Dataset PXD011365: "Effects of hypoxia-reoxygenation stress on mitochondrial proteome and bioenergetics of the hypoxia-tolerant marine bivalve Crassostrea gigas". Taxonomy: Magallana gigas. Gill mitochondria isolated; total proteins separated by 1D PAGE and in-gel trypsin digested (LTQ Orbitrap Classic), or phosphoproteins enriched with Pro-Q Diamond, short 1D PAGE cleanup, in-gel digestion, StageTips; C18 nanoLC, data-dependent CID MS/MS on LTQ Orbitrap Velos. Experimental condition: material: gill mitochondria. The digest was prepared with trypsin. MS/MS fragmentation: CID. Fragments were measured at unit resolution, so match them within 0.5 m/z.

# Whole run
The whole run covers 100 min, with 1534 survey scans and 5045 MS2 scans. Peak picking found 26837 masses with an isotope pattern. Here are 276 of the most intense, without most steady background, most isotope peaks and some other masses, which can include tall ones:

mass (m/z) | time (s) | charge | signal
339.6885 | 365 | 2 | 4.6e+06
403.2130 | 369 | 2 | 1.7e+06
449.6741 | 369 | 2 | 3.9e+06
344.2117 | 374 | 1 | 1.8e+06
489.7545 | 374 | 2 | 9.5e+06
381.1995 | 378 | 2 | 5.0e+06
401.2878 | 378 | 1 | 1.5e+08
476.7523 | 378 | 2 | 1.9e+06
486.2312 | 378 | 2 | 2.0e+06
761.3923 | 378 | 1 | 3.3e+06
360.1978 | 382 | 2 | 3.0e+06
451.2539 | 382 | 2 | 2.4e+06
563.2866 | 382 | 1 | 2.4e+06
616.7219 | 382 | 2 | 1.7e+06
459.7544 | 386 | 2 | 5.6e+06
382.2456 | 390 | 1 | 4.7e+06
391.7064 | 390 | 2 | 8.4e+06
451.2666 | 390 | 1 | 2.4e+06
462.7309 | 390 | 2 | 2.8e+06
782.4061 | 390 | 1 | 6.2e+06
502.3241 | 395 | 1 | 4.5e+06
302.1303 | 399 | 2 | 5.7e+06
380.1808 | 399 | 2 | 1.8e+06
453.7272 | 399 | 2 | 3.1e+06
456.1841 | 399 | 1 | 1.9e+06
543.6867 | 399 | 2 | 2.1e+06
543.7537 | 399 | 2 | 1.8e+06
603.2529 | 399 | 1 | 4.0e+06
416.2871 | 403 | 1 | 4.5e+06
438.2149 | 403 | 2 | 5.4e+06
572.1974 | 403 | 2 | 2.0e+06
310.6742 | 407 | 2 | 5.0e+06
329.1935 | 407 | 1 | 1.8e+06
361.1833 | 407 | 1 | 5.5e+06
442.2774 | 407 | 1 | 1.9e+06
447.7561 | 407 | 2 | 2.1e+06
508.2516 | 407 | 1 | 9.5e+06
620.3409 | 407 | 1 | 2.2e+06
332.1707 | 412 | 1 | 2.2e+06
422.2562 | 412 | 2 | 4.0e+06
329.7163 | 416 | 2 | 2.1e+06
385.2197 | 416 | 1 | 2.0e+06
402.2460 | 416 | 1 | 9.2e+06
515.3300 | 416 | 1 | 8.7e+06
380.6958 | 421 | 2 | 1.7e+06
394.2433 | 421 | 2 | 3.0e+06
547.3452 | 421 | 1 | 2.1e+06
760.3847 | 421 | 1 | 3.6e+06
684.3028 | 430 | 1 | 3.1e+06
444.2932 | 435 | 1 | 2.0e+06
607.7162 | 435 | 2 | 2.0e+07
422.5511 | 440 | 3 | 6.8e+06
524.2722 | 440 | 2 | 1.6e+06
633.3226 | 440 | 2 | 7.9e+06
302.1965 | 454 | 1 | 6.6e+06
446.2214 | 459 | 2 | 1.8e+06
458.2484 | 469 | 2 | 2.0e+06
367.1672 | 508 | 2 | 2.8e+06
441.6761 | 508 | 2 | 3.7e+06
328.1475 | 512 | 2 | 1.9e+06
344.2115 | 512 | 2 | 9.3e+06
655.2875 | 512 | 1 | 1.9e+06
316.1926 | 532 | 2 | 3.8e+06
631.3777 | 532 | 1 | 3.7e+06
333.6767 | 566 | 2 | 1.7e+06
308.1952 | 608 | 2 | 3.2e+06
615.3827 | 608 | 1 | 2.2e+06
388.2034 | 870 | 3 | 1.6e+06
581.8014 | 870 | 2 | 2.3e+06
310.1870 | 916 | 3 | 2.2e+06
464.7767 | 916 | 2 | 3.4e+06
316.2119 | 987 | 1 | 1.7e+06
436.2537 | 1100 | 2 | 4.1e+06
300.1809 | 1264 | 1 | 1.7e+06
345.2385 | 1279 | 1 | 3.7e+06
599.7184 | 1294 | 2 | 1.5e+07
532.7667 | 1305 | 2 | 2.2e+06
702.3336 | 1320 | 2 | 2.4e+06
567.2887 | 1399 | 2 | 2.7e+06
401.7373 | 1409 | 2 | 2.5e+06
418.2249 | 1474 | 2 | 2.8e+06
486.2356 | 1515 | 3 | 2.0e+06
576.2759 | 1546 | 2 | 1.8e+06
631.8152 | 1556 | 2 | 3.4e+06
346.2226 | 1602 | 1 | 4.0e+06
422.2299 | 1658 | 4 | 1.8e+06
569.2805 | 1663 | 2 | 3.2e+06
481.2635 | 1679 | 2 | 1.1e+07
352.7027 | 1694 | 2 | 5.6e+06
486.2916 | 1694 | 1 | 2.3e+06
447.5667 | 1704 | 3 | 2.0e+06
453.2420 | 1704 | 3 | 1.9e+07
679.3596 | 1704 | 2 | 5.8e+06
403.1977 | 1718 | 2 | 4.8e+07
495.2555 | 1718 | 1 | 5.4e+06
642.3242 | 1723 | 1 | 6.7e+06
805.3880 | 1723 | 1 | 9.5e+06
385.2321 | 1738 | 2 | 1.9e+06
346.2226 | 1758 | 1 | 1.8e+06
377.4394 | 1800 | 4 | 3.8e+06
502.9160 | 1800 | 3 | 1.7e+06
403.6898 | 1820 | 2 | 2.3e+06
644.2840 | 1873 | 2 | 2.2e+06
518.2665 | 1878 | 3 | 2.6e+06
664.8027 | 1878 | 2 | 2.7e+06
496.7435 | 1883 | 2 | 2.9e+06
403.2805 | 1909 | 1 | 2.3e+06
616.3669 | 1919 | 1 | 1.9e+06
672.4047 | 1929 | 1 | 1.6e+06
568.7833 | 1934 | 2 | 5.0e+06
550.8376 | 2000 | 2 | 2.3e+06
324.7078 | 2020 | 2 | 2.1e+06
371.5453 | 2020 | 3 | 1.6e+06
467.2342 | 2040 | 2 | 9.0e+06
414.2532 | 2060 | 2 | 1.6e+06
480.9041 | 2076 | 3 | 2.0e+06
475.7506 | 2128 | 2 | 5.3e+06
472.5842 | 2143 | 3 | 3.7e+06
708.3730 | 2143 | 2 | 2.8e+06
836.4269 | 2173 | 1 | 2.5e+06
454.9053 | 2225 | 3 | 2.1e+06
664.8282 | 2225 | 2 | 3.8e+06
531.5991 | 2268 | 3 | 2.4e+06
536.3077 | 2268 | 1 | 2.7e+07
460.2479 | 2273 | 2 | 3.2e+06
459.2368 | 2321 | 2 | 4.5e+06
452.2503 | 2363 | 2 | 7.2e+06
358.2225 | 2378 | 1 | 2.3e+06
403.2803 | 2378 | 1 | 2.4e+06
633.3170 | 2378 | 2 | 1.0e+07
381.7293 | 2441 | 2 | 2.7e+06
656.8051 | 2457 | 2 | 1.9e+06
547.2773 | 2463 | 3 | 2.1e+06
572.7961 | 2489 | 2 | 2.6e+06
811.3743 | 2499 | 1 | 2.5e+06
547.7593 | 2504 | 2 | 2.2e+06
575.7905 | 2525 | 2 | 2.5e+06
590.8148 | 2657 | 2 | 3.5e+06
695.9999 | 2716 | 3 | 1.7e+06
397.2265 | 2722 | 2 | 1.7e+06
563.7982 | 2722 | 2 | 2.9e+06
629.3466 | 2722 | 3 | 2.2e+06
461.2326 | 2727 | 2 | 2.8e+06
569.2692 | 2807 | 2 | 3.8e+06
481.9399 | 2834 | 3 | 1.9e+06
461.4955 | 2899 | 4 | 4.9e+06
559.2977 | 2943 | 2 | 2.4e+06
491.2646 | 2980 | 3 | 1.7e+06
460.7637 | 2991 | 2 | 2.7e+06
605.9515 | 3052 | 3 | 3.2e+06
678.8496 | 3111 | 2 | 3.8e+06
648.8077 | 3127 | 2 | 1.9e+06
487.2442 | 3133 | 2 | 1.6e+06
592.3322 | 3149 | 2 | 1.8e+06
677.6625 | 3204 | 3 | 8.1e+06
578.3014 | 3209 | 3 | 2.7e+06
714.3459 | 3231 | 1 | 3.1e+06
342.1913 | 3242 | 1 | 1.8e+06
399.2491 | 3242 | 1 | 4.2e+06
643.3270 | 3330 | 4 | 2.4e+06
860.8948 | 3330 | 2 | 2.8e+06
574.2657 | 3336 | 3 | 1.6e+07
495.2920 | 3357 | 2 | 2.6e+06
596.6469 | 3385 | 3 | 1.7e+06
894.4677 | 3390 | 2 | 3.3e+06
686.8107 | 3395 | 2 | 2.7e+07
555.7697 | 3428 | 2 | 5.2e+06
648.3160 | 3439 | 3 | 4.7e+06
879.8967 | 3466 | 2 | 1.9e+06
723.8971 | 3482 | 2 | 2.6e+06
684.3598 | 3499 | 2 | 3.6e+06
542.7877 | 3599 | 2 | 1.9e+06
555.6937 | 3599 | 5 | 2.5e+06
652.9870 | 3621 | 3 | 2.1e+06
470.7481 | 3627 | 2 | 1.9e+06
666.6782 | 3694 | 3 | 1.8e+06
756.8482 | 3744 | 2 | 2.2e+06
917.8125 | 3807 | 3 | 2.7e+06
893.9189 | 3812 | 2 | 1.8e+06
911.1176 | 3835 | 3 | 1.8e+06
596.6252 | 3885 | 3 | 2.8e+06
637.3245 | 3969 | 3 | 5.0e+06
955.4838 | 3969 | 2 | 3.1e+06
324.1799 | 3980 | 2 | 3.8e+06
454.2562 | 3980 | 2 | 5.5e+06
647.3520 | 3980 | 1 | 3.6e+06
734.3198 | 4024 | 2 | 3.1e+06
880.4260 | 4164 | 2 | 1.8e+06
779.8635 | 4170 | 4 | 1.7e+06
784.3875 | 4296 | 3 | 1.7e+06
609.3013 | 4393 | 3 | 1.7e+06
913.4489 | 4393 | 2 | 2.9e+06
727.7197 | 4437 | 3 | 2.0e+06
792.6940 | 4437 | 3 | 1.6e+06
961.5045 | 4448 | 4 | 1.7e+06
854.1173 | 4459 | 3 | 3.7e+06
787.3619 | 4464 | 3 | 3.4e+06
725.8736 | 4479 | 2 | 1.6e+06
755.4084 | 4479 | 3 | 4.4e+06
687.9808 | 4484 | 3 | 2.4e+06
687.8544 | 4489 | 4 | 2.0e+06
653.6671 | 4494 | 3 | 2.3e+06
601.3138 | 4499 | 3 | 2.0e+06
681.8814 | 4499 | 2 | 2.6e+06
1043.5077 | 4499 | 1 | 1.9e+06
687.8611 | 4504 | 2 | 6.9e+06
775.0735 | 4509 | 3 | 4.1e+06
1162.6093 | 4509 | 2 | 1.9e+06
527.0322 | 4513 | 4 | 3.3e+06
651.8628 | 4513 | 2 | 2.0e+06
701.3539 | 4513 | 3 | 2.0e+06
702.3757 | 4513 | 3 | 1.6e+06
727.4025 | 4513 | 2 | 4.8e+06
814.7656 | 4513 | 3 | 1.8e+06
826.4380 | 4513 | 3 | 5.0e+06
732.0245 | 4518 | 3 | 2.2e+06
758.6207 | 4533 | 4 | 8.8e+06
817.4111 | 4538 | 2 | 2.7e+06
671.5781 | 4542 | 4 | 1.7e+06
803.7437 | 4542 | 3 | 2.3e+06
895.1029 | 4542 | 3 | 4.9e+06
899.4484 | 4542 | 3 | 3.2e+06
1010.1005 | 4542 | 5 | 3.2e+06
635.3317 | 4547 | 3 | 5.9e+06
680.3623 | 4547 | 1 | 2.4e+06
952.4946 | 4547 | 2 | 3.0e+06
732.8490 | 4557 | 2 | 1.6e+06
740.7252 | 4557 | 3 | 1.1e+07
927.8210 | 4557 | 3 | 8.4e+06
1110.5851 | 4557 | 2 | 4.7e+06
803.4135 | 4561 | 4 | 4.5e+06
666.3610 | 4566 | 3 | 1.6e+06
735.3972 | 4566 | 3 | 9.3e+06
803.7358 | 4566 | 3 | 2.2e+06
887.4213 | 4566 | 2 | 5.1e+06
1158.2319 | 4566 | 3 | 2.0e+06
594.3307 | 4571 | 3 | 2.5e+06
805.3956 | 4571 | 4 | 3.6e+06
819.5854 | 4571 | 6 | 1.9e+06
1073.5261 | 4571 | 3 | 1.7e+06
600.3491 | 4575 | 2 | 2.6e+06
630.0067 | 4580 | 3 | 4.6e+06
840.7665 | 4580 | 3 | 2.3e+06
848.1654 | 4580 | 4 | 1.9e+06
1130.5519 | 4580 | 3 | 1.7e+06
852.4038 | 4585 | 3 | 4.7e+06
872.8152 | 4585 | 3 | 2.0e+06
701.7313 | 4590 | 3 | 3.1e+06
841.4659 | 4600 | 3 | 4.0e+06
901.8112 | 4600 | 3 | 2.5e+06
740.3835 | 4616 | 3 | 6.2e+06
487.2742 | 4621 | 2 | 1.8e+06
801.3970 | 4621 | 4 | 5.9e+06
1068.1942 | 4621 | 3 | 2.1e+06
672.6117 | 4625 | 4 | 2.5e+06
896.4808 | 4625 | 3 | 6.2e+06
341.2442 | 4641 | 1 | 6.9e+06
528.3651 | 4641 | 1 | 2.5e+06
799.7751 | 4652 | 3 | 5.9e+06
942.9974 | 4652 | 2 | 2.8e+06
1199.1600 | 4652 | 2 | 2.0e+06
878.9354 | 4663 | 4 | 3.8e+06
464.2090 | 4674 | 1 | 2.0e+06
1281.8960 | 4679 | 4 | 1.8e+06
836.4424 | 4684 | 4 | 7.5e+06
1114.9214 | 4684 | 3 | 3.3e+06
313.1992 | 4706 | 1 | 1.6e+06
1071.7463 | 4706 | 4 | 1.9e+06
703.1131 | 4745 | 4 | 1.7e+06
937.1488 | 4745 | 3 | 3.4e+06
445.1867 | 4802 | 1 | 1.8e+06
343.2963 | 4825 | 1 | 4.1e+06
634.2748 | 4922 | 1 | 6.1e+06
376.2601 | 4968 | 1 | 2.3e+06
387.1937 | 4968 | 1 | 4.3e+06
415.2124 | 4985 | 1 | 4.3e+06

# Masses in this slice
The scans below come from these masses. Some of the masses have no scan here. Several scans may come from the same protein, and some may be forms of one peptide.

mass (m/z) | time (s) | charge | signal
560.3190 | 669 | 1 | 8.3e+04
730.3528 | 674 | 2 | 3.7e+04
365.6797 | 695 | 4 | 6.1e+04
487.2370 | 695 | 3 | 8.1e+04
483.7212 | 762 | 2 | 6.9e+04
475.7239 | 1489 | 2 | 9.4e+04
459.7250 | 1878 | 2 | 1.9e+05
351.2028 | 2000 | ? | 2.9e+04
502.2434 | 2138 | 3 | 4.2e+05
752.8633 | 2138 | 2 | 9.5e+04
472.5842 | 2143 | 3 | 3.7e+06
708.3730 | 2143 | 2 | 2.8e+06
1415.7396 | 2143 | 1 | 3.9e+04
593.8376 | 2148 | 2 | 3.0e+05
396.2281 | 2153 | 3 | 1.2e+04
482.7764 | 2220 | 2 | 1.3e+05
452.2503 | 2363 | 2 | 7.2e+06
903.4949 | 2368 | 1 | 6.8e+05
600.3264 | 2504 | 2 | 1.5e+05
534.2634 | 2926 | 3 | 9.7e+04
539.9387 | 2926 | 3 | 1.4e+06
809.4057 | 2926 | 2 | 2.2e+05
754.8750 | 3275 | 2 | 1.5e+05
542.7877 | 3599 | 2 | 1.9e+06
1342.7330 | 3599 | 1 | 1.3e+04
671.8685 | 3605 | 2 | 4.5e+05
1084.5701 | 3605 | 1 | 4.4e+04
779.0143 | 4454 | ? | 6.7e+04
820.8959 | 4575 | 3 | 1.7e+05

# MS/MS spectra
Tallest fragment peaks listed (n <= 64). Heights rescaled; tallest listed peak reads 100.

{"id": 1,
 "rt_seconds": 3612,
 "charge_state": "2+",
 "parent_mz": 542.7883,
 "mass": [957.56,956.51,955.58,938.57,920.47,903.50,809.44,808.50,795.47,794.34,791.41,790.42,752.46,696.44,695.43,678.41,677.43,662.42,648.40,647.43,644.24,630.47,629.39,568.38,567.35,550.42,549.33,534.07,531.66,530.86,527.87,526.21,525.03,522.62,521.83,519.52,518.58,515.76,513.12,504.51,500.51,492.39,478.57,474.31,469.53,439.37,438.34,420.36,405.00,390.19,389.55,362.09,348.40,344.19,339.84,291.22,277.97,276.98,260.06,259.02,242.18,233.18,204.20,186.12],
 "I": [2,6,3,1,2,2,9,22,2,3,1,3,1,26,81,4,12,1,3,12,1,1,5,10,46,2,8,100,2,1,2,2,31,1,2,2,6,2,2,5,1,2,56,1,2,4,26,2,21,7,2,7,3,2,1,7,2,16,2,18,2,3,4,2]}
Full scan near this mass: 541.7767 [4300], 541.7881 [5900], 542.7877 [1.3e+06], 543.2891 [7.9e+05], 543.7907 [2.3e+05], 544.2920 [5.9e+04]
Identified fragments: 204.20 y2 +GK, 291.22 y3 +S, 438.34 y4 +F, 567.35 y5 +E, 695.43 y6 +K, 348.40 y6++, 808.50 y7 +I, 405.00 y7++, 955.58 y8 +F, 478.57 y8++, 276.98 b2 +[+42.0106]-SF, 390.19 b3 +I, 647.43 b5 +KE, 794.34 b6 +F, 186.12 y2-H2O, 420.36 y4-H2O, 549.33 y5-H2O, 677.43 y6-H2O, 790.42 y7-H2O, 259.02 b2-H2O, 629.39 b5-H2O, 534.07 parent-H2O++, 439.37 y4 M+1, 550.42 y5-H2O M+1, 568.38 y5 M+1, 648.40 b5 M+1, 696.44 y6 M+1, 791.41 y7-H2O M+1, 795.47 b6 M+1, 809.44 y7 M+1
Ranking:
#1 [+42.0106]-SFIKEFSGK (secure, 99%)

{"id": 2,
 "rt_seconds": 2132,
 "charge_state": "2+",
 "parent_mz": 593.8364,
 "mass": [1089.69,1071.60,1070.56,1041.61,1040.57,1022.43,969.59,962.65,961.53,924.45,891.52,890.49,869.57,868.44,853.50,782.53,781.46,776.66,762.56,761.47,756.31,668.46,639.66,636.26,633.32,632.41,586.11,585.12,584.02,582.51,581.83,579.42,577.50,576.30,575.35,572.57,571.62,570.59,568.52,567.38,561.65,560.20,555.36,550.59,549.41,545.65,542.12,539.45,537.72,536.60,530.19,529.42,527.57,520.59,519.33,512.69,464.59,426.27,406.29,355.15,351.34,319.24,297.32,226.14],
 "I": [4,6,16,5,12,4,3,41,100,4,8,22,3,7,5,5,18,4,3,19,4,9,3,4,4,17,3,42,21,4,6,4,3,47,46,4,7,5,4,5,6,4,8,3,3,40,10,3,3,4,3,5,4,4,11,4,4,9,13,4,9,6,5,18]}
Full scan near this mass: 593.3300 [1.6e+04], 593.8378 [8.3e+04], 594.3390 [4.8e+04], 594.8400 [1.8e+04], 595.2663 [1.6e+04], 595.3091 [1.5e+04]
Identified fragments: 319.24 y3 +TAK, 406.29 y4 +S, 519.33 y5 +L, 632.41 y6 +L, 761.47 y7 +E, 890.49 y8 +E, 961.53 y9 +A, 1089.69 y10 +K, 545.65 y10++, 226.14 b2 +PK, 297.32 b3 +A, 426.27 b4 +E, 555.36 b5 +E, 668.46 b6 +L, 781.46 b7 +L, 868.44 b8 +S, 969.59 b9 +T, 1040.57 b10 +A, 585.12 parent-H2O++, 633.32 y6 M+1, 762.56 y7 M+1, 782.53 b7 M+1, 869.57 b8 M+1, 891.52 y8 M+1, 962.65 y9 M+1, 1041.61 b10 M+1
Ranking:
#1 PKAEELLSTAK (secure, 99%)

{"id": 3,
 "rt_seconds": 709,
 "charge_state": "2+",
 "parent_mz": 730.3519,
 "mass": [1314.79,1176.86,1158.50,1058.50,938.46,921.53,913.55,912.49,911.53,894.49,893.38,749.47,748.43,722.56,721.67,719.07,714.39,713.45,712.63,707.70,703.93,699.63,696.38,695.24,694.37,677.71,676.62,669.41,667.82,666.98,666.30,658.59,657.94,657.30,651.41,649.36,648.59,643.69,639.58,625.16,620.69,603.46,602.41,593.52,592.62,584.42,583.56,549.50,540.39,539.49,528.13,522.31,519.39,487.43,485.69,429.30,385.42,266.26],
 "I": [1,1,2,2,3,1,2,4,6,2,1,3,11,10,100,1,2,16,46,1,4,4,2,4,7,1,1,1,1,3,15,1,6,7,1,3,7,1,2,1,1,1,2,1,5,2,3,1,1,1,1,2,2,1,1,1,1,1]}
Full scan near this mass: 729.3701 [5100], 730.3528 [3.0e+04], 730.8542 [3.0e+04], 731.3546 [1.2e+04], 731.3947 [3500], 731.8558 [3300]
Identified fragments: 522.31 y4, 651.41 y5 +E, 748.43 y6 +P, 911.53 y7 +Y, 592.62 y10++ +SGK, 666.30 y11++ +F, 938.46 b8, 694.37 b6-H2O, 1158.50 b10-H2O, 721.67 parent-H2O++, 695.24 b6-H2O M+1, 749.47 y6 M+1, 912.49 y7 M+1
Ranking:
#1 EFSGKYPEHTHK (secure, 99%)

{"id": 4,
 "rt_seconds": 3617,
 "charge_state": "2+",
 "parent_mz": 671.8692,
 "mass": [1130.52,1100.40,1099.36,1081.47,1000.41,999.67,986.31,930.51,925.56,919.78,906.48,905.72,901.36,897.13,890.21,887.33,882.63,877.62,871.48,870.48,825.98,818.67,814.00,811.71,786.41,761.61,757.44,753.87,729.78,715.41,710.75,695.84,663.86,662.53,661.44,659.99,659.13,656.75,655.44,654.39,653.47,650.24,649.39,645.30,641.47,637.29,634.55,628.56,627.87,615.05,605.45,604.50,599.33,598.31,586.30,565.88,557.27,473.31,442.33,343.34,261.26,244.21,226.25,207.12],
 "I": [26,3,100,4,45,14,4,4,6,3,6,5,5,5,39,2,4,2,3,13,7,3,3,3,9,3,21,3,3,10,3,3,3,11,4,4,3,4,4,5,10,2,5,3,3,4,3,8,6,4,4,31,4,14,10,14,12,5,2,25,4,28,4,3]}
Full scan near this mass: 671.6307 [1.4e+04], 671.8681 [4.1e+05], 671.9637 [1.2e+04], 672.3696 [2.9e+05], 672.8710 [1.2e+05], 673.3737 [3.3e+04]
Identified fragments: 244.21 y2 +PK, 343.34 y3 +V, 442.33 y4 +V, 557.27 y5 +D, 628.56 y6 +A, 757.44 y7 +E, 870.48 y8 +L, 999.67 y9 +E, 1130.52 y10 +M, 565.88 y10++, 473.31 b4, 586.30 b5 +L, 715.41 b6 +E, 786.41 b7 +A, 901.36 b8 +D, 1000.41 b9 +V, 1099.36 b10 +V, 226.25 y2-H2O, 1081.47 b10-H2O, 871.48 y8 M+1, 1100.40 b10 M+1
Ranking:
#1 IVMELEADVVPK (secure, 99%)

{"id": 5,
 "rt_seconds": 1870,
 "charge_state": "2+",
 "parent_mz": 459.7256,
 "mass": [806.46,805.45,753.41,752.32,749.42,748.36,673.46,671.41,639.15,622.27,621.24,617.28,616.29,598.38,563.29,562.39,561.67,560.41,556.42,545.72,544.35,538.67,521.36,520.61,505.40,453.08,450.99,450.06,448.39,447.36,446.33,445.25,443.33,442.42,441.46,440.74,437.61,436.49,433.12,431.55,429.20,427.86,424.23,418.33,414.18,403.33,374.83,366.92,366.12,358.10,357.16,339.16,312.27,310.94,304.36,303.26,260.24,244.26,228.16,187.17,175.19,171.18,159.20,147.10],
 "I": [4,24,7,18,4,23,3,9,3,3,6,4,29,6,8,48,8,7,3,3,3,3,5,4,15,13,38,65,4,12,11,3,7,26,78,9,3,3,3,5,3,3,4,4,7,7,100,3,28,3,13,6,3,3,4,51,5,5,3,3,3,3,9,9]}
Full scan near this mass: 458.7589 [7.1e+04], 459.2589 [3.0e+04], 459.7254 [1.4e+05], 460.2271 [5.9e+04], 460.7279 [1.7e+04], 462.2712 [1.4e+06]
Identified fragments: 175.19 y1 +R, 303.26 y2 +Q, 418.33 y3 +D, 505.40 y4 +S, 562.39 y5 +G, 748.36 y6 +W, 374.83 y6++, 805.45 y7 +G, 171.18 b2 +IG, 357.16 b3 +W, 414.18 b4 +G, 616.29 b6 +SD, 544.35 y5-H2O, 339.16 b3-H2O, 598.38 b6-H2O, 159.20 immonium W, 358.10 b3 M+1, 563.29 y5 M+1, 617.28 b6 M+1, 749.42 y6 M+1, 806.46 y7 M+1
Ranking:
#1 IGWGSDQR (secure, 99%)

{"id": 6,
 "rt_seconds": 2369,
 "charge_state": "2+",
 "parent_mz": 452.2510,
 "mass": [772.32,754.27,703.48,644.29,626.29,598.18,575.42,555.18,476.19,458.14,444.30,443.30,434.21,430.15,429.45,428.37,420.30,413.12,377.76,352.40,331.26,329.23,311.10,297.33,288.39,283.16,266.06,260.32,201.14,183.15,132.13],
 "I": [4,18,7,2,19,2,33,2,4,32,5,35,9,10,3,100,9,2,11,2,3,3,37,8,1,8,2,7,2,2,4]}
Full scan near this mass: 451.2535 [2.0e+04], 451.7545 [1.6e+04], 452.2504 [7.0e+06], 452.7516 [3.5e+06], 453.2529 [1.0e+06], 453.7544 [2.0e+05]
Identified fragments: 132.13 y1 +I, 260.32 y2 +K, 331.26 y3 +A, 428.37 y4 +P, 575.42 y5 +F, 703.48 y7 +GA, 201.14 b2 +EA, 329.23 b4 +GA, 476.19 b5 +F, 644.29 b7 +PA, 772.32 b8 +K, 183.15 b2-H2O, 311.10 b4-H2O, 555.18 b6-H2O, 626.29 b7-H2O, 377.76 b8-H2O++, 443.30 parent-H2O++, 429.45 y4 M+1
Ranking:
#1 EAGAFPAKI (secure, 99%)

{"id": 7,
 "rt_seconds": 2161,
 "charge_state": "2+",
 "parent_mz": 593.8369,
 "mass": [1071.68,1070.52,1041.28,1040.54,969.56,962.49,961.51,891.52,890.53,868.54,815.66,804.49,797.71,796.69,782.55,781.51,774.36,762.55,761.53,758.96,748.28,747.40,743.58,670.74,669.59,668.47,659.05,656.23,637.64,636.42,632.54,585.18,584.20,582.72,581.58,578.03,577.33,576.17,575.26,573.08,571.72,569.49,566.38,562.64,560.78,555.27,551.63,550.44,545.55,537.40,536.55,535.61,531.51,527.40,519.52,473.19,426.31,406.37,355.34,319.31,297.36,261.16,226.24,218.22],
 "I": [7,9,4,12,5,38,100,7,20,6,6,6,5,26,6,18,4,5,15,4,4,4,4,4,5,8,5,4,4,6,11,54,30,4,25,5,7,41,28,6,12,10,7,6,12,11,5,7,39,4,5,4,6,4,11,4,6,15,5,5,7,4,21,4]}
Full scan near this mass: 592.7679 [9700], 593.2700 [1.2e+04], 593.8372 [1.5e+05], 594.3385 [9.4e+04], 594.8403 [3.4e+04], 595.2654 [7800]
Same precursor as scan 2 and at about the same time. Shared peaks include scan 2's y3, y4, y5, y6, y7, y8, y9 and y10++.
Identified fragments: 218.22 y2 +AK, 319.31 y3 +T, 406.37 y4 +S, 519.52 y5 +L, 632.54 y6 +L, 761.53 y7 +E, 890.53 y8 +E, 961.51 y9 +A, 545.55 y10++ +K, 226.24 b2 +PK, 297.36 b3 +A, 426.31 b4 +E, 555.27 b5 +E, 668.47 b6 +L, 781.51 b7 +L, 868.54 b8 +S, 969.56 b9 +T, 1040.54 b10 +A, 743.58 y7-H2O, 527.40 a5, 585.18 parent-H2O++, 762.55 y7 M+1, 782.55 b7 M+1, 891.52 y8 M+1, 962.49 y9 M+1
Ranking:
#1 PKAEELLSTAK (secure, 99%)

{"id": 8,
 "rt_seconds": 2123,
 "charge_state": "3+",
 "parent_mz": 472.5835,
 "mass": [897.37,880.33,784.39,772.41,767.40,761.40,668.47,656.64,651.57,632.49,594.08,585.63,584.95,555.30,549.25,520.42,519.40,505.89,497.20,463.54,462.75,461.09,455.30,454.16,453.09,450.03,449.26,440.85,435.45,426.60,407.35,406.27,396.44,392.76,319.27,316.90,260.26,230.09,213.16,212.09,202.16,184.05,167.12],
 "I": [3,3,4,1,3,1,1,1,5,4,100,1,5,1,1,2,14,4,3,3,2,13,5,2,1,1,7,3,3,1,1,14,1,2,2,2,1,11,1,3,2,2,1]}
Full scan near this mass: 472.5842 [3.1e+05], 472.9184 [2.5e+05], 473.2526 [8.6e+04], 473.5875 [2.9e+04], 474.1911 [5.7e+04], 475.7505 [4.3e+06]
Relative to scan 7, the neutral mass is about 229.07 Da heavier. Shared peaks include that scan's y4, y5 and y6. Moved by the same mass: that scan's b2 to 455.30 (b4 here), b5 to 784.39 (b7 here), b6 to 897.37 (b8 here).
Identified fragments: 406.27 y4, 519.40 y5 +L, 632.49 y6 +L, 316.90 y6++, 594.08 y11++, 651.57 y12++ +D, 230.09 b2 +ND, 455.30 b4 +PK, 784.39 b7 +AEE, 392.76 b7++, 897.37 b8 +L, 449.26 b8++, 505.89 b9++ +L, 584.95 y11-H2O++, 212.09 b2-H2O, 767.40 b7-NH3, 202.16 a2, 407.35 y4 M+1, 520.42 y5 M+1
Ranking:
#1 NDPKAEELLSTAK (secure, 99%)

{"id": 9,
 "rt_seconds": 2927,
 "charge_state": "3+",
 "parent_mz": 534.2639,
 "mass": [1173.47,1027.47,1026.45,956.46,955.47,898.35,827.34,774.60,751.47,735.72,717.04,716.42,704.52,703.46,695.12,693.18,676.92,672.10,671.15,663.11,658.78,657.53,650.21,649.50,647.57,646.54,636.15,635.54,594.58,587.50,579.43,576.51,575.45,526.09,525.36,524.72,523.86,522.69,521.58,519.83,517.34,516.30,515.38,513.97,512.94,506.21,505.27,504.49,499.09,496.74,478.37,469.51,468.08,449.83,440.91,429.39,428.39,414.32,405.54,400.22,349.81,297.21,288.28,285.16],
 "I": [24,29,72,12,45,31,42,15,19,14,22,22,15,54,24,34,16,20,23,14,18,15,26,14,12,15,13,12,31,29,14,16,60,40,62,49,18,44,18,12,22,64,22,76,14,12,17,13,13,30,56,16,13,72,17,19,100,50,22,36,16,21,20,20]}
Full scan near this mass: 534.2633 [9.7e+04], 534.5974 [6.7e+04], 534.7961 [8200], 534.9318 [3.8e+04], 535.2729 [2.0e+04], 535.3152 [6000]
Identified fragments: no assignments
Ranking: unknown

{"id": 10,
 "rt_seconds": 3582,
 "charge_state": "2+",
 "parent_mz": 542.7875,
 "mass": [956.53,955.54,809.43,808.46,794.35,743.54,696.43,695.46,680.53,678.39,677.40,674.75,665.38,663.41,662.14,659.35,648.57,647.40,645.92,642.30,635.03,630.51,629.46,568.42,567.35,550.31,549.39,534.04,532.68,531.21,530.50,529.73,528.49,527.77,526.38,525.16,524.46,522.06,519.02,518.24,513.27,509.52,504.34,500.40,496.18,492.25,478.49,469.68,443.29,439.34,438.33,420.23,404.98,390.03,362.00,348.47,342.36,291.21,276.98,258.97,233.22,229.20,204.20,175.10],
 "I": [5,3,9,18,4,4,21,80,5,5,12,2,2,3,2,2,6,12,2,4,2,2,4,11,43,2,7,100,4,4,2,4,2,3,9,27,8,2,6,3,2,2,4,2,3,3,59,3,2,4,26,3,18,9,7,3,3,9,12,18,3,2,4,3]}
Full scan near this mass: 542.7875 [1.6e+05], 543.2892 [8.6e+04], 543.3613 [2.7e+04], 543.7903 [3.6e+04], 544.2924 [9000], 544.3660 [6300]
The same precursor as scan 1. Recurring here: that scan's y3, y4, y5, y6, y7, y7++, y8 and y8++.
Identified fragments: 204.20 y2 +GK, 291.21 y3 +S, 438.33 y4 +F, 567.35 y5 +E, 695.46 y6 +K, 808.46 y7 +I, 404.98 y7++, 955.54 y8 +F, 478.49 y8++, 276.98 b2 +[+42.0106]-SF, 518.24 b4 +IK, 647.40 b5 +E, 420.23 y4-H2O, 549.39 y5-H2O, 677.40 y6-H2O, 500.40 b4-H2O, 629.46 b5-H2O, 534.04 parent-H2O++, 439.34 y4 M+1, 568.42 y5 M+1, 648.57 b5 M+1, 696.43 y6 M+1, 809.43 y7 M+1
Ranking:
#1 [+42.0106]-SFIKEFSGK (secure, 99%)

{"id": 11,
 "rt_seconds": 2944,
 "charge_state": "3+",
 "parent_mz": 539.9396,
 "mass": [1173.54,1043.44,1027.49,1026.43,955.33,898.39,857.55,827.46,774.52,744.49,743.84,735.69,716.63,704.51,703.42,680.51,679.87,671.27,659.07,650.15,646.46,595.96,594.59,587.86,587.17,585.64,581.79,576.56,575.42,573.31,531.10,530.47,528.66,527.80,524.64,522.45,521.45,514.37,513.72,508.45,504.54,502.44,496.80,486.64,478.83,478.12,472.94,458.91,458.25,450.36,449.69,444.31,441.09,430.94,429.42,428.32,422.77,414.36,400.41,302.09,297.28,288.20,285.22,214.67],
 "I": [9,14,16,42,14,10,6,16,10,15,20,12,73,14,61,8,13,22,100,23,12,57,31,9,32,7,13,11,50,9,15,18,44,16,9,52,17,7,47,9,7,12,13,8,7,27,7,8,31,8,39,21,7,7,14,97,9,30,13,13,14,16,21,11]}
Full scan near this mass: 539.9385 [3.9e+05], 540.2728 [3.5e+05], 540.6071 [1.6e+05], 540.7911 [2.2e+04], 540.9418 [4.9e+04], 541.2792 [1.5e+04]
Relative to scan 6, this peptide measures about 714.31 Da heavier. The peaks in common include scan 6's y4, y5 and y7. Moved by the same mass: scan 6's b4 to 1043.44 (b9 here).
Identified fragments: 428.32 y4, 214.67 y4++, 575.42 y5 +F, 288.20 y5++, 646.46 y6 +A, 703.42 y7 +G, 774.52 y8 +A, 530.47 y10++ +RE, 594.59 y11++ +Q, 659.07 y12++ +E, 716.63 y13++ +D, 302.09 b2 +WD, 430.94 b3 +E, 422.77 b6++ +QRE, 458.25 b7++ +A, 486.64 b8++ +G, 1043.44 b9 +A, 522.45 b9++, 595.96 b10++ +F, 679.87 b12++ +PA, 743.84 b13++ +K, 521.45 y10-H2O++, 429.42 y4 M+1, 576.56 y5 M+1, 704.51 y7 M+1
Ranking:
#1 WDEQREAGAFPAKI (secure, 99%)

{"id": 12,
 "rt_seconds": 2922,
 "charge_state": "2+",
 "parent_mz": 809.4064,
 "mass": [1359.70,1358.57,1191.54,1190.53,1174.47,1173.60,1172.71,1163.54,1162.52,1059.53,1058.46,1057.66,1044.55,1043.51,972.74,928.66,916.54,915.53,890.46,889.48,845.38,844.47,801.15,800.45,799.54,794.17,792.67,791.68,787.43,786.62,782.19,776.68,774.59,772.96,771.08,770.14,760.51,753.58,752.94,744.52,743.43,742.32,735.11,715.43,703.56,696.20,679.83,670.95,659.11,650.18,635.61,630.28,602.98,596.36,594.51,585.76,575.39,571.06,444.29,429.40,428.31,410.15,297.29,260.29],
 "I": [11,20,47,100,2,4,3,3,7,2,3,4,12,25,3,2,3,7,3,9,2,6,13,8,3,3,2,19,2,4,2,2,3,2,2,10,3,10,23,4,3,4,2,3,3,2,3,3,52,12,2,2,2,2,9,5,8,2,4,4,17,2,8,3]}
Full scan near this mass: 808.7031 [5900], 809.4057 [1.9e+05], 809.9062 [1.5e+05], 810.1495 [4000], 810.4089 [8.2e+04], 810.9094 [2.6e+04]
Same neutral mass as scan 11, at another charge and at about the same time. The peaks in common include scan 11's b9, y4, y5, y7, y8, y11++ and y12++.
Identified fragments: 260.29 y2 +KI, 428.31 y4 +PA, 575.39 y5 +F, 703.56 y7 +GA, 774.59 y8 +A, 594.51 y11++ +QRE, 659.11 y12++ +E, 715.43 b5, 844.47 b6 +E, 915.53 b7 +A, 1043.51 b9 +GA, 1190.53 b10 +F, 1358.57 b12 +PA, 650.18 y12-H2O++, 1173.60 b10-NH3, 1162.52 a10, 800.45 parent-H2O++, 429.40 y4 M+1, 845.38 b6 M+1, 916.54 b7 M+1, 1044.55 b9 M+1, 1174.47 b10-NH3 M+1, 1191.54 b10 M+1, 1359.70 b12 M+1
Ranking:
#1 WDEQREAGAFPAKI (secure, 99%)

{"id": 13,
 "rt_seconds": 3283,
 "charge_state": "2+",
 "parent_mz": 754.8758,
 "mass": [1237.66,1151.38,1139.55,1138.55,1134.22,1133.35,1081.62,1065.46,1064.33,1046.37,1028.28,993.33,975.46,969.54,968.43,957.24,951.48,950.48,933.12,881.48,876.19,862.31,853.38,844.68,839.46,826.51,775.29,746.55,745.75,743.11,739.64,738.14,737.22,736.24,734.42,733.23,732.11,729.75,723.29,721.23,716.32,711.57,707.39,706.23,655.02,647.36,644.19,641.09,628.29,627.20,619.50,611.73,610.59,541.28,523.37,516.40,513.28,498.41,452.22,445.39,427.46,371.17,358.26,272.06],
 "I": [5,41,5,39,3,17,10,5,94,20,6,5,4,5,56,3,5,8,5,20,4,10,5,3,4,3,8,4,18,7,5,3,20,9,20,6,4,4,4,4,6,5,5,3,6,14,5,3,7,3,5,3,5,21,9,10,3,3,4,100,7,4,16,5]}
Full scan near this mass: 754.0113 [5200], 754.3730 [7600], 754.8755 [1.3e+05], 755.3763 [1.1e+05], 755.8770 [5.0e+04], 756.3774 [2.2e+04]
Identified fragments: 358.26 y3 +PNK, 445.39 y4 +S, 516.40 y5 +A, 647.36 y6 +M, 734.42 y7 +S, 881.48 y8 +F, 968.43 y9 +S, 1081.62 y10 +I, 1138.55 y11 +G, 1237.66 y12 +V, 619.50 y12++, 655.02 y13++ +A, 272.06 b3 +AEA, 371.17 b4 +V, 541.28 b6 +GI, 628.29 b7 +S, 775.29 b8 +F, 862.31 b9 +S, 993.33 b10 +M, 1064.33 b11 +A, 1151.38 b12 +S, 716.32 y7-H2O, 950.48 y9-H2O, 523.37 b6-H2O, 975.46 b10-H2O, 1046.37 b11-H2O, 1133.35 b12-H2O, 513.28 a6, 745.75 parent-H2O++, 969.54 y9 M+1, 1065.46 b11 M+1, 1134.22 b12-H2O M+1, 1139.55 y11 M+1
Ranking:
#1 AEAVGISFSMASPNK (secure, 99%)

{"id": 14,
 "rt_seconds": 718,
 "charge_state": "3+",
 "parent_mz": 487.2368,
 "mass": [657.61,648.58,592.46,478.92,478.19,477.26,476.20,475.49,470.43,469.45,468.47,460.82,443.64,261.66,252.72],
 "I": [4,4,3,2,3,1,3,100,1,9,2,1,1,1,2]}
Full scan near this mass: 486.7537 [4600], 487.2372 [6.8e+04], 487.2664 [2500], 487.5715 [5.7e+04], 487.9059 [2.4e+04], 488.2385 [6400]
Identified fragments: 592.46 y10++, 469.45 b8++
Ranking:
#1 EFSGKYPEHTHK (probable, 90%)

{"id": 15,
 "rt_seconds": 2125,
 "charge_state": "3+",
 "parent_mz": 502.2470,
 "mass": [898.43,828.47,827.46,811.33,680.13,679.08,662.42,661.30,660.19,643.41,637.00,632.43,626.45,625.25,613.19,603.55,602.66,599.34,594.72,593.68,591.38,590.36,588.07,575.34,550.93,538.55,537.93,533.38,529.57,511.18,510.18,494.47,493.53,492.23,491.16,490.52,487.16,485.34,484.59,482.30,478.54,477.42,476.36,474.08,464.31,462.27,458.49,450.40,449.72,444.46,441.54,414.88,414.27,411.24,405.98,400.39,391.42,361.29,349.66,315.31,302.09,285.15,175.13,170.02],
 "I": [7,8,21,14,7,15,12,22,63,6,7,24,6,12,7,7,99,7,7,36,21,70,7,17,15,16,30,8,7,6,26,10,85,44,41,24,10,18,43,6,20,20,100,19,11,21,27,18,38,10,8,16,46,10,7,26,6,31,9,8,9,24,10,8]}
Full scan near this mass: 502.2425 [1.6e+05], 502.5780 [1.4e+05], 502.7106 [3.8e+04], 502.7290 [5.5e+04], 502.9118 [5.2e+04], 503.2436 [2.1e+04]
Compared with scan 11, this peptide measures about 113.08 Da lighter. Recurring here: scan 11's b2 and b7++. Moved by the same mass, divided by the ion's charge: that scan's y4 to 315.31 (y3 here), y5 to 462.27 (y4 here), y6 to 533.38 (y5 here), y7 to 590.36 (y6 here), y10++ to 474.08 (y9++ here).
Identified fragments: 315.31 y3 +PAK, 462.27 y4 +F, 533.38 y5 +A, 590.36 y6 +G, 474.08 y9++ +REA, 537.93 y10++ +Q, 602.66 y11++ +E, 660.19 y12++ +D, 302.09 b2 +WD, 458.49 b7++, 487.16 b8++ +G, 898.43 b7-NH3, 591.38 y6 M+1
Ranking:
#1 WDEQREAGAFPAK (secure, 99%)

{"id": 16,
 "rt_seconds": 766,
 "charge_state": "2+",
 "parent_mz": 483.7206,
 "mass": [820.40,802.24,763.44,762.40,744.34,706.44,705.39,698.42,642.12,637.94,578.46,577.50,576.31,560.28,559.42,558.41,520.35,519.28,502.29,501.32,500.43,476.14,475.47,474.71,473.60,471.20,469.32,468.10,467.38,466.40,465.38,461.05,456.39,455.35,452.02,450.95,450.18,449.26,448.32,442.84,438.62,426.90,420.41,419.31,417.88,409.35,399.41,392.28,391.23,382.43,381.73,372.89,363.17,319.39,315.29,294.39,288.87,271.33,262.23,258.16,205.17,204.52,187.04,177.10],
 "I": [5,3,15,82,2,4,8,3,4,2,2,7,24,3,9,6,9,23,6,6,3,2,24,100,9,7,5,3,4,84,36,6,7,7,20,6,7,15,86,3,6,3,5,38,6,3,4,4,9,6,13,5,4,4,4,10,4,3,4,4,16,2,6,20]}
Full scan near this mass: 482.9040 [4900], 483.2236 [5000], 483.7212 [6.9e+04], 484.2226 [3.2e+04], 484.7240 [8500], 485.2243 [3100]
Identified fragments: 294.39 y2 +M[+15.9949]K, 448.32 y4 +PG, 576.31 y5 +Q, 705.39 y6 +E, 762.40 y7 +G, 381.73 y7++, 205.17 b2 +GF, 262.23 b3 +G, 391.23 b4 +E, 519.28 b5 +Q, 820.40 b8 +PGM[+15.9949], 744.34 y7-H2O, 501.32 b5-H2O, 502.29 b5-NH3, 177.10 a2, 474.71 parent-H2O++, 449.26 y4 M+1, 520.35 b5 M+1, 577.50 y5 M+1, 706.44 y6 M+1, 763.44 y7 M+1
Ranking:
#1 GFGEQPGM[+15.9949]K (probable, 95%)

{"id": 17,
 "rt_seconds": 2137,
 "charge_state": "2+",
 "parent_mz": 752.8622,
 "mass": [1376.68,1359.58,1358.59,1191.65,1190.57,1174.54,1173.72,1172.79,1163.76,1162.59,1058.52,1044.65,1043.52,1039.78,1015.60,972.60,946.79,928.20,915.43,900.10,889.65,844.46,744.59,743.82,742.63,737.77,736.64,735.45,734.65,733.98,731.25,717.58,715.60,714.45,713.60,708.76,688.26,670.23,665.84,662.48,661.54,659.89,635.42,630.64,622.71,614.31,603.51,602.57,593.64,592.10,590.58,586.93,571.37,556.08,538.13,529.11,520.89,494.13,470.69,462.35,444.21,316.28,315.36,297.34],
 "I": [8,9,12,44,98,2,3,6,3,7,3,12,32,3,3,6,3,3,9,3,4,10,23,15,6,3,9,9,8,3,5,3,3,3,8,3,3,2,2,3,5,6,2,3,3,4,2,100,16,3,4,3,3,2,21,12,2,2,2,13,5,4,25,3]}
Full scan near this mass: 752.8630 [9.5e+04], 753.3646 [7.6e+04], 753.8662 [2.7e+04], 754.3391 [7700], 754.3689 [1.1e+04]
Same neutral mass as scan 15, in a different charge state and at about the same time. The peaks in common include that scan's y3, y4, y10++, y11++ and y12++.
Identified fragments: 315.36 y3 +PAK, 462.35 y4 +F, 661.54 y7 +AGA, 538.13 y10++ +QRE, 602.57 y11++ +E, 659.89 y12++ +D, 844.46 b6, 915.43 b7 +A, 972.60 b8 +G, 1043.52 b9 +A, 1190.57 b10 +F, 1358.59 b12 +PA, 297.34 y3-H2O, 529.11 y10-H2O++, 593.64 y11-H2O++, 1162.59 a10, 743.82 parent-H2O++, 662.48 y7 M+1, 1044.65 b9 M+1, 1191.65 b10 M+1, 1359.58 b12 M+1
Ranking:
#1 WDEQREAGAFPAK (secure, 99%)

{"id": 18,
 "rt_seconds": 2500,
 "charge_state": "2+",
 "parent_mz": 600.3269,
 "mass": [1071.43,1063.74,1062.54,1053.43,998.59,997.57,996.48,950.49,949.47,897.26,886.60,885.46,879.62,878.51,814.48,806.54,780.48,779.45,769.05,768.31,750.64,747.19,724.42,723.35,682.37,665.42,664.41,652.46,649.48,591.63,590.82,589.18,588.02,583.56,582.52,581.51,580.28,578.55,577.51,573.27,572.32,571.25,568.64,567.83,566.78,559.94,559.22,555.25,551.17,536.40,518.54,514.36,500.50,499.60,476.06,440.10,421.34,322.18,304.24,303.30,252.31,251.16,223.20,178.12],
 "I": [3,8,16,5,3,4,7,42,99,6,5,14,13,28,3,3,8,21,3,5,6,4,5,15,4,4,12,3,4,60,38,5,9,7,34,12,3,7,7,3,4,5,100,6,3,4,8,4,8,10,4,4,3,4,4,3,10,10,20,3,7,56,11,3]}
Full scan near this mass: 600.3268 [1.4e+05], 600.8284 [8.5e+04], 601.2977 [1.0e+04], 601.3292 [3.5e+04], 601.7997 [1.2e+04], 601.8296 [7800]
Identified fragments: 303.30 y3 +VGK, 551.17 y5 +TM[+15.9949], 664.41 y6 +I, 779.45 y7 +D, 878.51 y8 +V, 949.47 y9 +A, 1062.54 y10 +L, 251.16 b2 +HL, 322.18 b3 +A, 421.34 b4 +V, 536.40 b5 +D, 649.48 b6 +I, 996.48 b9 +TM[+15.9949]V, 1053.43 b10 +G, 304.24 b3-H2O, 223.20 a2, 591.63 parent-H2O++, 665.42 y6 M+1, 780.48 y7 M+1, 879.62 y8 M+1, 950.49 y9 M+1, 997.57 b9 M+1
Ranking:
#1 HLAVDITM[+15.9949]VGK (secure, 99%)

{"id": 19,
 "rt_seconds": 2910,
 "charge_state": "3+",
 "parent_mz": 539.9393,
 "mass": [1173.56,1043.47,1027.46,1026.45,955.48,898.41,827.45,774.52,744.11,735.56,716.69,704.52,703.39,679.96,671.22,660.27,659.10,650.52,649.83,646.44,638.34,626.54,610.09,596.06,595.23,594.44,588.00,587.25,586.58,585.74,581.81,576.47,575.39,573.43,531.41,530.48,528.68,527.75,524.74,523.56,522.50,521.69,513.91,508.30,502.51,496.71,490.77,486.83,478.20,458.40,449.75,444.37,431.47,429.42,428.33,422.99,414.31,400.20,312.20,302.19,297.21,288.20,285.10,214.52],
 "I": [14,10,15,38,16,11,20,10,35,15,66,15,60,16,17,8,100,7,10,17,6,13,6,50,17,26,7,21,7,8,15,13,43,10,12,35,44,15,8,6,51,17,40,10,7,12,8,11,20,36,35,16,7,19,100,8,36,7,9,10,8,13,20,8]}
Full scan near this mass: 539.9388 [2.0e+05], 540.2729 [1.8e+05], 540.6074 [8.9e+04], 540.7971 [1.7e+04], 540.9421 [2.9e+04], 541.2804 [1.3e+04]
Same precursor as scan 11. Recurring here: that scan's y5++, y6, y7, y8, y10++, y11++, y12++ and y13++.
Identified fragments: 428.33 y4, 575.39 y5 +F, 288.20 y5++, 646.44 y6 +A, 703.39 y7 +G, 774.52 y8 +A, 530.48 y10++ +RE, 594.44 y11++ +Q, 659.10 y12++ +E, 716.69 y13++ +D, 302.19 b2 +WD, 422.99 b6++, 458.40 b7++ +A, 486.83 b8++ +G, 1043.47 b9 +A, 522.50 b9++, 596.06 b10++ +F, 679.96 b12++ +PA, 744.11 b13++ +K, 827.45 b6-NH3, 429.42 y4 M+1, 576.47 y5 M+1, 704.52 y7 M+1
Ranking:
#1 WDEQREAGAFPAKI (secure, 99%)

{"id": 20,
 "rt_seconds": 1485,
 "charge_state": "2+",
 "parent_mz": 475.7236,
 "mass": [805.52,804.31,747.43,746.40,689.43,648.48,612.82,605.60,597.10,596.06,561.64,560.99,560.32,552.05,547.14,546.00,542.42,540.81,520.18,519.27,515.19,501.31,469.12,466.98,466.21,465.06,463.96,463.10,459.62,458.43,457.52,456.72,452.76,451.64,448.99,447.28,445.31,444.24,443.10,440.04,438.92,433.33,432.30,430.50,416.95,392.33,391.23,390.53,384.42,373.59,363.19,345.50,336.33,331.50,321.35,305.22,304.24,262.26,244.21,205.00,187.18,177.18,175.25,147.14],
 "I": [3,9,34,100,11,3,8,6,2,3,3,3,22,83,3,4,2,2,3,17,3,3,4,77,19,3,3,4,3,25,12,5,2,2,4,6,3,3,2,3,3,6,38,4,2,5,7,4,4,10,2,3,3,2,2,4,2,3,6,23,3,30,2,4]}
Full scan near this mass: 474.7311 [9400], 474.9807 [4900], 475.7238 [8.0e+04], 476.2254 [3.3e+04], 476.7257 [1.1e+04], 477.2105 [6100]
Against scan 16, the neutral mass is about 15.99 Da lighter. Recurring here: that scan's b2, b3, b4 and b5. Shifted by that mass: that scan's b8 to 804.31, y4 to 432.30, y5 to 560.32, y6 to 689.43, y7 to 746.40.
Identified fragments: 147.14 y1 +K, 432.30 y4 +PGM, 560.32 y5 +Q, 689.43 y6 +E, 746.40 y7 +G, 373.59 y7++, 205.00 b2 +GF, 262.26 b3 +G, 391.23 b4 +E, 519.27 b5 +Q, 804.31 b8 +PGM, 187.18 b2-H2O, 244.21 b3-H2O, 501.31 b5-H2O, 177.18 a2, 363.19 a4, 466.98 parent-H2O++, 433.33 y4 M+1, 520.18 b5 M+1, 747.43 y7 M+1
Ranking:
#1 GFGEQPGMK (probable, 85%)

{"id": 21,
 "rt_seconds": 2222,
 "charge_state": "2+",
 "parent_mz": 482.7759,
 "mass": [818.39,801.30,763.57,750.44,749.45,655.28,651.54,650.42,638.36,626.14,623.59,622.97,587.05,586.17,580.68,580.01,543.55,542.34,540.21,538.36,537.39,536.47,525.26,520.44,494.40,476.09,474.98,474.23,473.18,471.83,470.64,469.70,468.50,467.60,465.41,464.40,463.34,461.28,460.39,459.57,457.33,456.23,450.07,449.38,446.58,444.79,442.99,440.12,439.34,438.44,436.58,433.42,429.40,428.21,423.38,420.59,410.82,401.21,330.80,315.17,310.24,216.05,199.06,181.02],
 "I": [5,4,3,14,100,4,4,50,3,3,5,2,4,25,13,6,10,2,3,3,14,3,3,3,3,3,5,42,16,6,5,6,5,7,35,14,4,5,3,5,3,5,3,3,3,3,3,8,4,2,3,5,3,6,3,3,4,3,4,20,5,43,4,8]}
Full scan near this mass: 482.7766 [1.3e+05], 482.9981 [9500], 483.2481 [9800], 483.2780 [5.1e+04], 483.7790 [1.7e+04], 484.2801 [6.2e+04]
Identified fragments: 310.24 y2 +YK, 423.38 y3 +L, 537.39 y4 +N, 650.42 y5 +I, 749.45 y6 +V, 216.05 b2 +SQ, 315.17 b3 +V, 428.21 b4 +I, 542.34 b5 +N, 655.28 b6 +L, 818.39 b7 +Y, 199.06 b2-NH3, 525.26 b5-NH3, 638.36 b6-NH3, 474.23 parent-H2O++, 538.36 y4 M+1, 651.54 y5 M+1, 750.44 y6 M+1
Ranking:
#1 SQVINLYK (secure, 99%)

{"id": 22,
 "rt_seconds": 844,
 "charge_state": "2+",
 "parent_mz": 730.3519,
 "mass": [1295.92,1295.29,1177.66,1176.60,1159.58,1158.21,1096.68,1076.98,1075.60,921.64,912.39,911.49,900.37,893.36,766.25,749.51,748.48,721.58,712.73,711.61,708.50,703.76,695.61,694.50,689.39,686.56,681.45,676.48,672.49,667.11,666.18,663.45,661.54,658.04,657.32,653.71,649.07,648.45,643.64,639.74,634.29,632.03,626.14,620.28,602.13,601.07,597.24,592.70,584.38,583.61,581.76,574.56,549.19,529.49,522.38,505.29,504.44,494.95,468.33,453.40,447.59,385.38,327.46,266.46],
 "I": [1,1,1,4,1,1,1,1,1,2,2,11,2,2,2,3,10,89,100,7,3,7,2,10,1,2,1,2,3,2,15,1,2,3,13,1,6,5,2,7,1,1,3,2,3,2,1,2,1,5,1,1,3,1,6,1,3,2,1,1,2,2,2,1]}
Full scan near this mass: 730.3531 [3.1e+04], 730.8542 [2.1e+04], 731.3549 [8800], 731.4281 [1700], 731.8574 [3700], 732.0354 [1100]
The same precursor as scan 3, but 2 min later. Recurring here: scan 3's y4, y6, y7 and y11++.
Identified fragments: 522.38 y4, 748.48 y6 +PE, 911.49 y7 +Y, 666.18 y11++, 1176.60 b10, 504.44 y4-H2O, 893.36 y7-H2O, 694.50 b6-H2O, 657.32 b11++ or y11-H2O++, 721.58 parent-H2O++, 695.61 b6-H2O M+1, 749.51 y6 M+1, 912.39 y7 M+1, 1177.66 b10 M+1
Ranking:
#1 EFSGKYPEHTHK (secure, 99%)

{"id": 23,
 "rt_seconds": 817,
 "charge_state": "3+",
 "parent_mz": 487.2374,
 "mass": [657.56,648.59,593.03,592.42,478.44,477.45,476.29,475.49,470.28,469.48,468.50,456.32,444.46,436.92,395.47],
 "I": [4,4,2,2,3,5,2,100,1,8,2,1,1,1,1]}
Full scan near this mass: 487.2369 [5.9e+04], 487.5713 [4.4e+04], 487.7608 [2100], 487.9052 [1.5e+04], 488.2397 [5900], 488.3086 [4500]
Identified fragments: 592.42 y10++, 469.48 b8++
Ranking:
#1 EFSGKYPEHTHK (probable, 90%)

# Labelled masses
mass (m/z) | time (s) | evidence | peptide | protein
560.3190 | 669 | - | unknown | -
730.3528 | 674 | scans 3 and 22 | EFSGKYPEHTHK | Cytochrome c oxidase subunit 6B1 (K1REQ4)
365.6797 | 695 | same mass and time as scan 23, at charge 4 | EFSGKYPEHTHK | Cytochrome c oxidase subunit 6B1 (K1REQ4)
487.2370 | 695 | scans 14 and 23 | EFSGKYPEHTHK | Cytochrome c oxidase subunit 6B1 (K1REQ4)
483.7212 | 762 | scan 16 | GFGEQPGM[+15.9949]K | Immediate early response 3-interacting protein 1 (K1Q9Z0)
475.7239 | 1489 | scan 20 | GFGEQPGMK | Immediate early response 3-interacting protein 1 (K1Q9Z0)
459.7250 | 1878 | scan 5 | IGWGSDQR | Immediate early response 3-interacting protein 1 (K1Q9Z0)
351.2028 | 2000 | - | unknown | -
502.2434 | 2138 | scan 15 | WDEQREAGAFPAK | Cytochrome c oxidase subunit 6B1 (K1REQ4)
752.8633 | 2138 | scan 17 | WDEQREAGAFPAK | Cytochrome c oxidase subunit 6B1 (K1REQ4)
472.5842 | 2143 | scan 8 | NDPKAEELLSTAK | Cytochrome c oxidase subunit 6B1 (K1REQ4)
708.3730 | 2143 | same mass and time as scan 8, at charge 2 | NDPKAEELLSTAK | Cytochrome c oxidase subunit 6B1 (K1REQ4)
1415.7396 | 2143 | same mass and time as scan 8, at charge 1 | NDPKAEELLSTAK | Cytochrome c oxidase subunit 6B1 (K1REQ4)
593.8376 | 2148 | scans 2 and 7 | PKAEELLSTAK | Cytochrome c oxidase subunit 6B1 (K1REQ4)
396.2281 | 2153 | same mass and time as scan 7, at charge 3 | PKAEELLSTAK | Cytochrome c oxidase subunit 6B1 (K1REQ4)
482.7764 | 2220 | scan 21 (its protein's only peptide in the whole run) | SQVINLYK | LYR motif-containing protein 5A (K1QUB7) (rests on one peptide)
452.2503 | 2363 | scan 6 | EAGAFPAKI | Cytochrome c oxidase subunit 6B1 (K1REQ4)
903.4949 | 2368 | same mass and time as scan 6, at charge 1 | EAGAFPAKI | Cytochrome c oxidase subunit 6B1 (K1REQ4)
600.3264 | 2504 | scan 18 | HLAVDITM[+15.9949]VGK | Large ribosomal subunit protein uL6 (A0A8W8L4N8)
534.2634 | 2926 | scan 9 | unknown | -
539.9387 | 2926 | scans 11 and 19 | WDEQREAGAFPAKI | Cytochrome c oxidase subunit 6B1 (K1REQ4)
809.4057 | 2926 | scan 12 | WDEQREAGAFPAKI | Cytochrome c oxidase subunit 6B1 (K1REQ4)
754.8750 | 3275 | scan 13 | AEAVGISFSMASPNK | ATP synthase subunit delta, mitochondrial (K1PQJ9)
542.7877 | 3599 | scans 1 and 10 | [+42.0106]-SFIKEFSGK | Cytochrome c oxidase subunit 6B1 (K1REQ4)
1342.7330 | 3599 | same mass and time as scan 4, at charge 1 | IVMELEADVVPK | Peptidyl-prolyl cis-trans isomerase (A0A8W8N8J6)
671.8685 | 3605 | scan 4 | IVMELEADVVPK | Peptidyl-prolyl cis-trans isomerase (A0A8W8N8J6)
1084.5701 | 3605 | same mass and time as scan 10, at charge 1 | [+42.0106]-SFIKEFSGK | Cytochrome c oxidase subunit 6B1 (K1REQ4)
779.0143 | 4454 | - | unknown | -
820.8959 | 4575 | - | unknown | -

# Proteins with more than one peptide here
- Scans 1, 2, 3, 6, 7, 8, 10, 11, 12, 14, 15, 17, 19, 22 and 23: 7 peptides of Cytochrome c oxidase subunit 6B1 (CGI_10012919, K1REQ4, Magallana gigas). These scans cover residues 2-30 and 84-97 of its 97 residues.
- Scans 5, 16 and 20: 2 peptides of Immediate early response 3-interacting protein 1 (CGI_10013875, K1Q9Z0, Magallana gigas). These scans cover residues 31-47 of its 80 residues.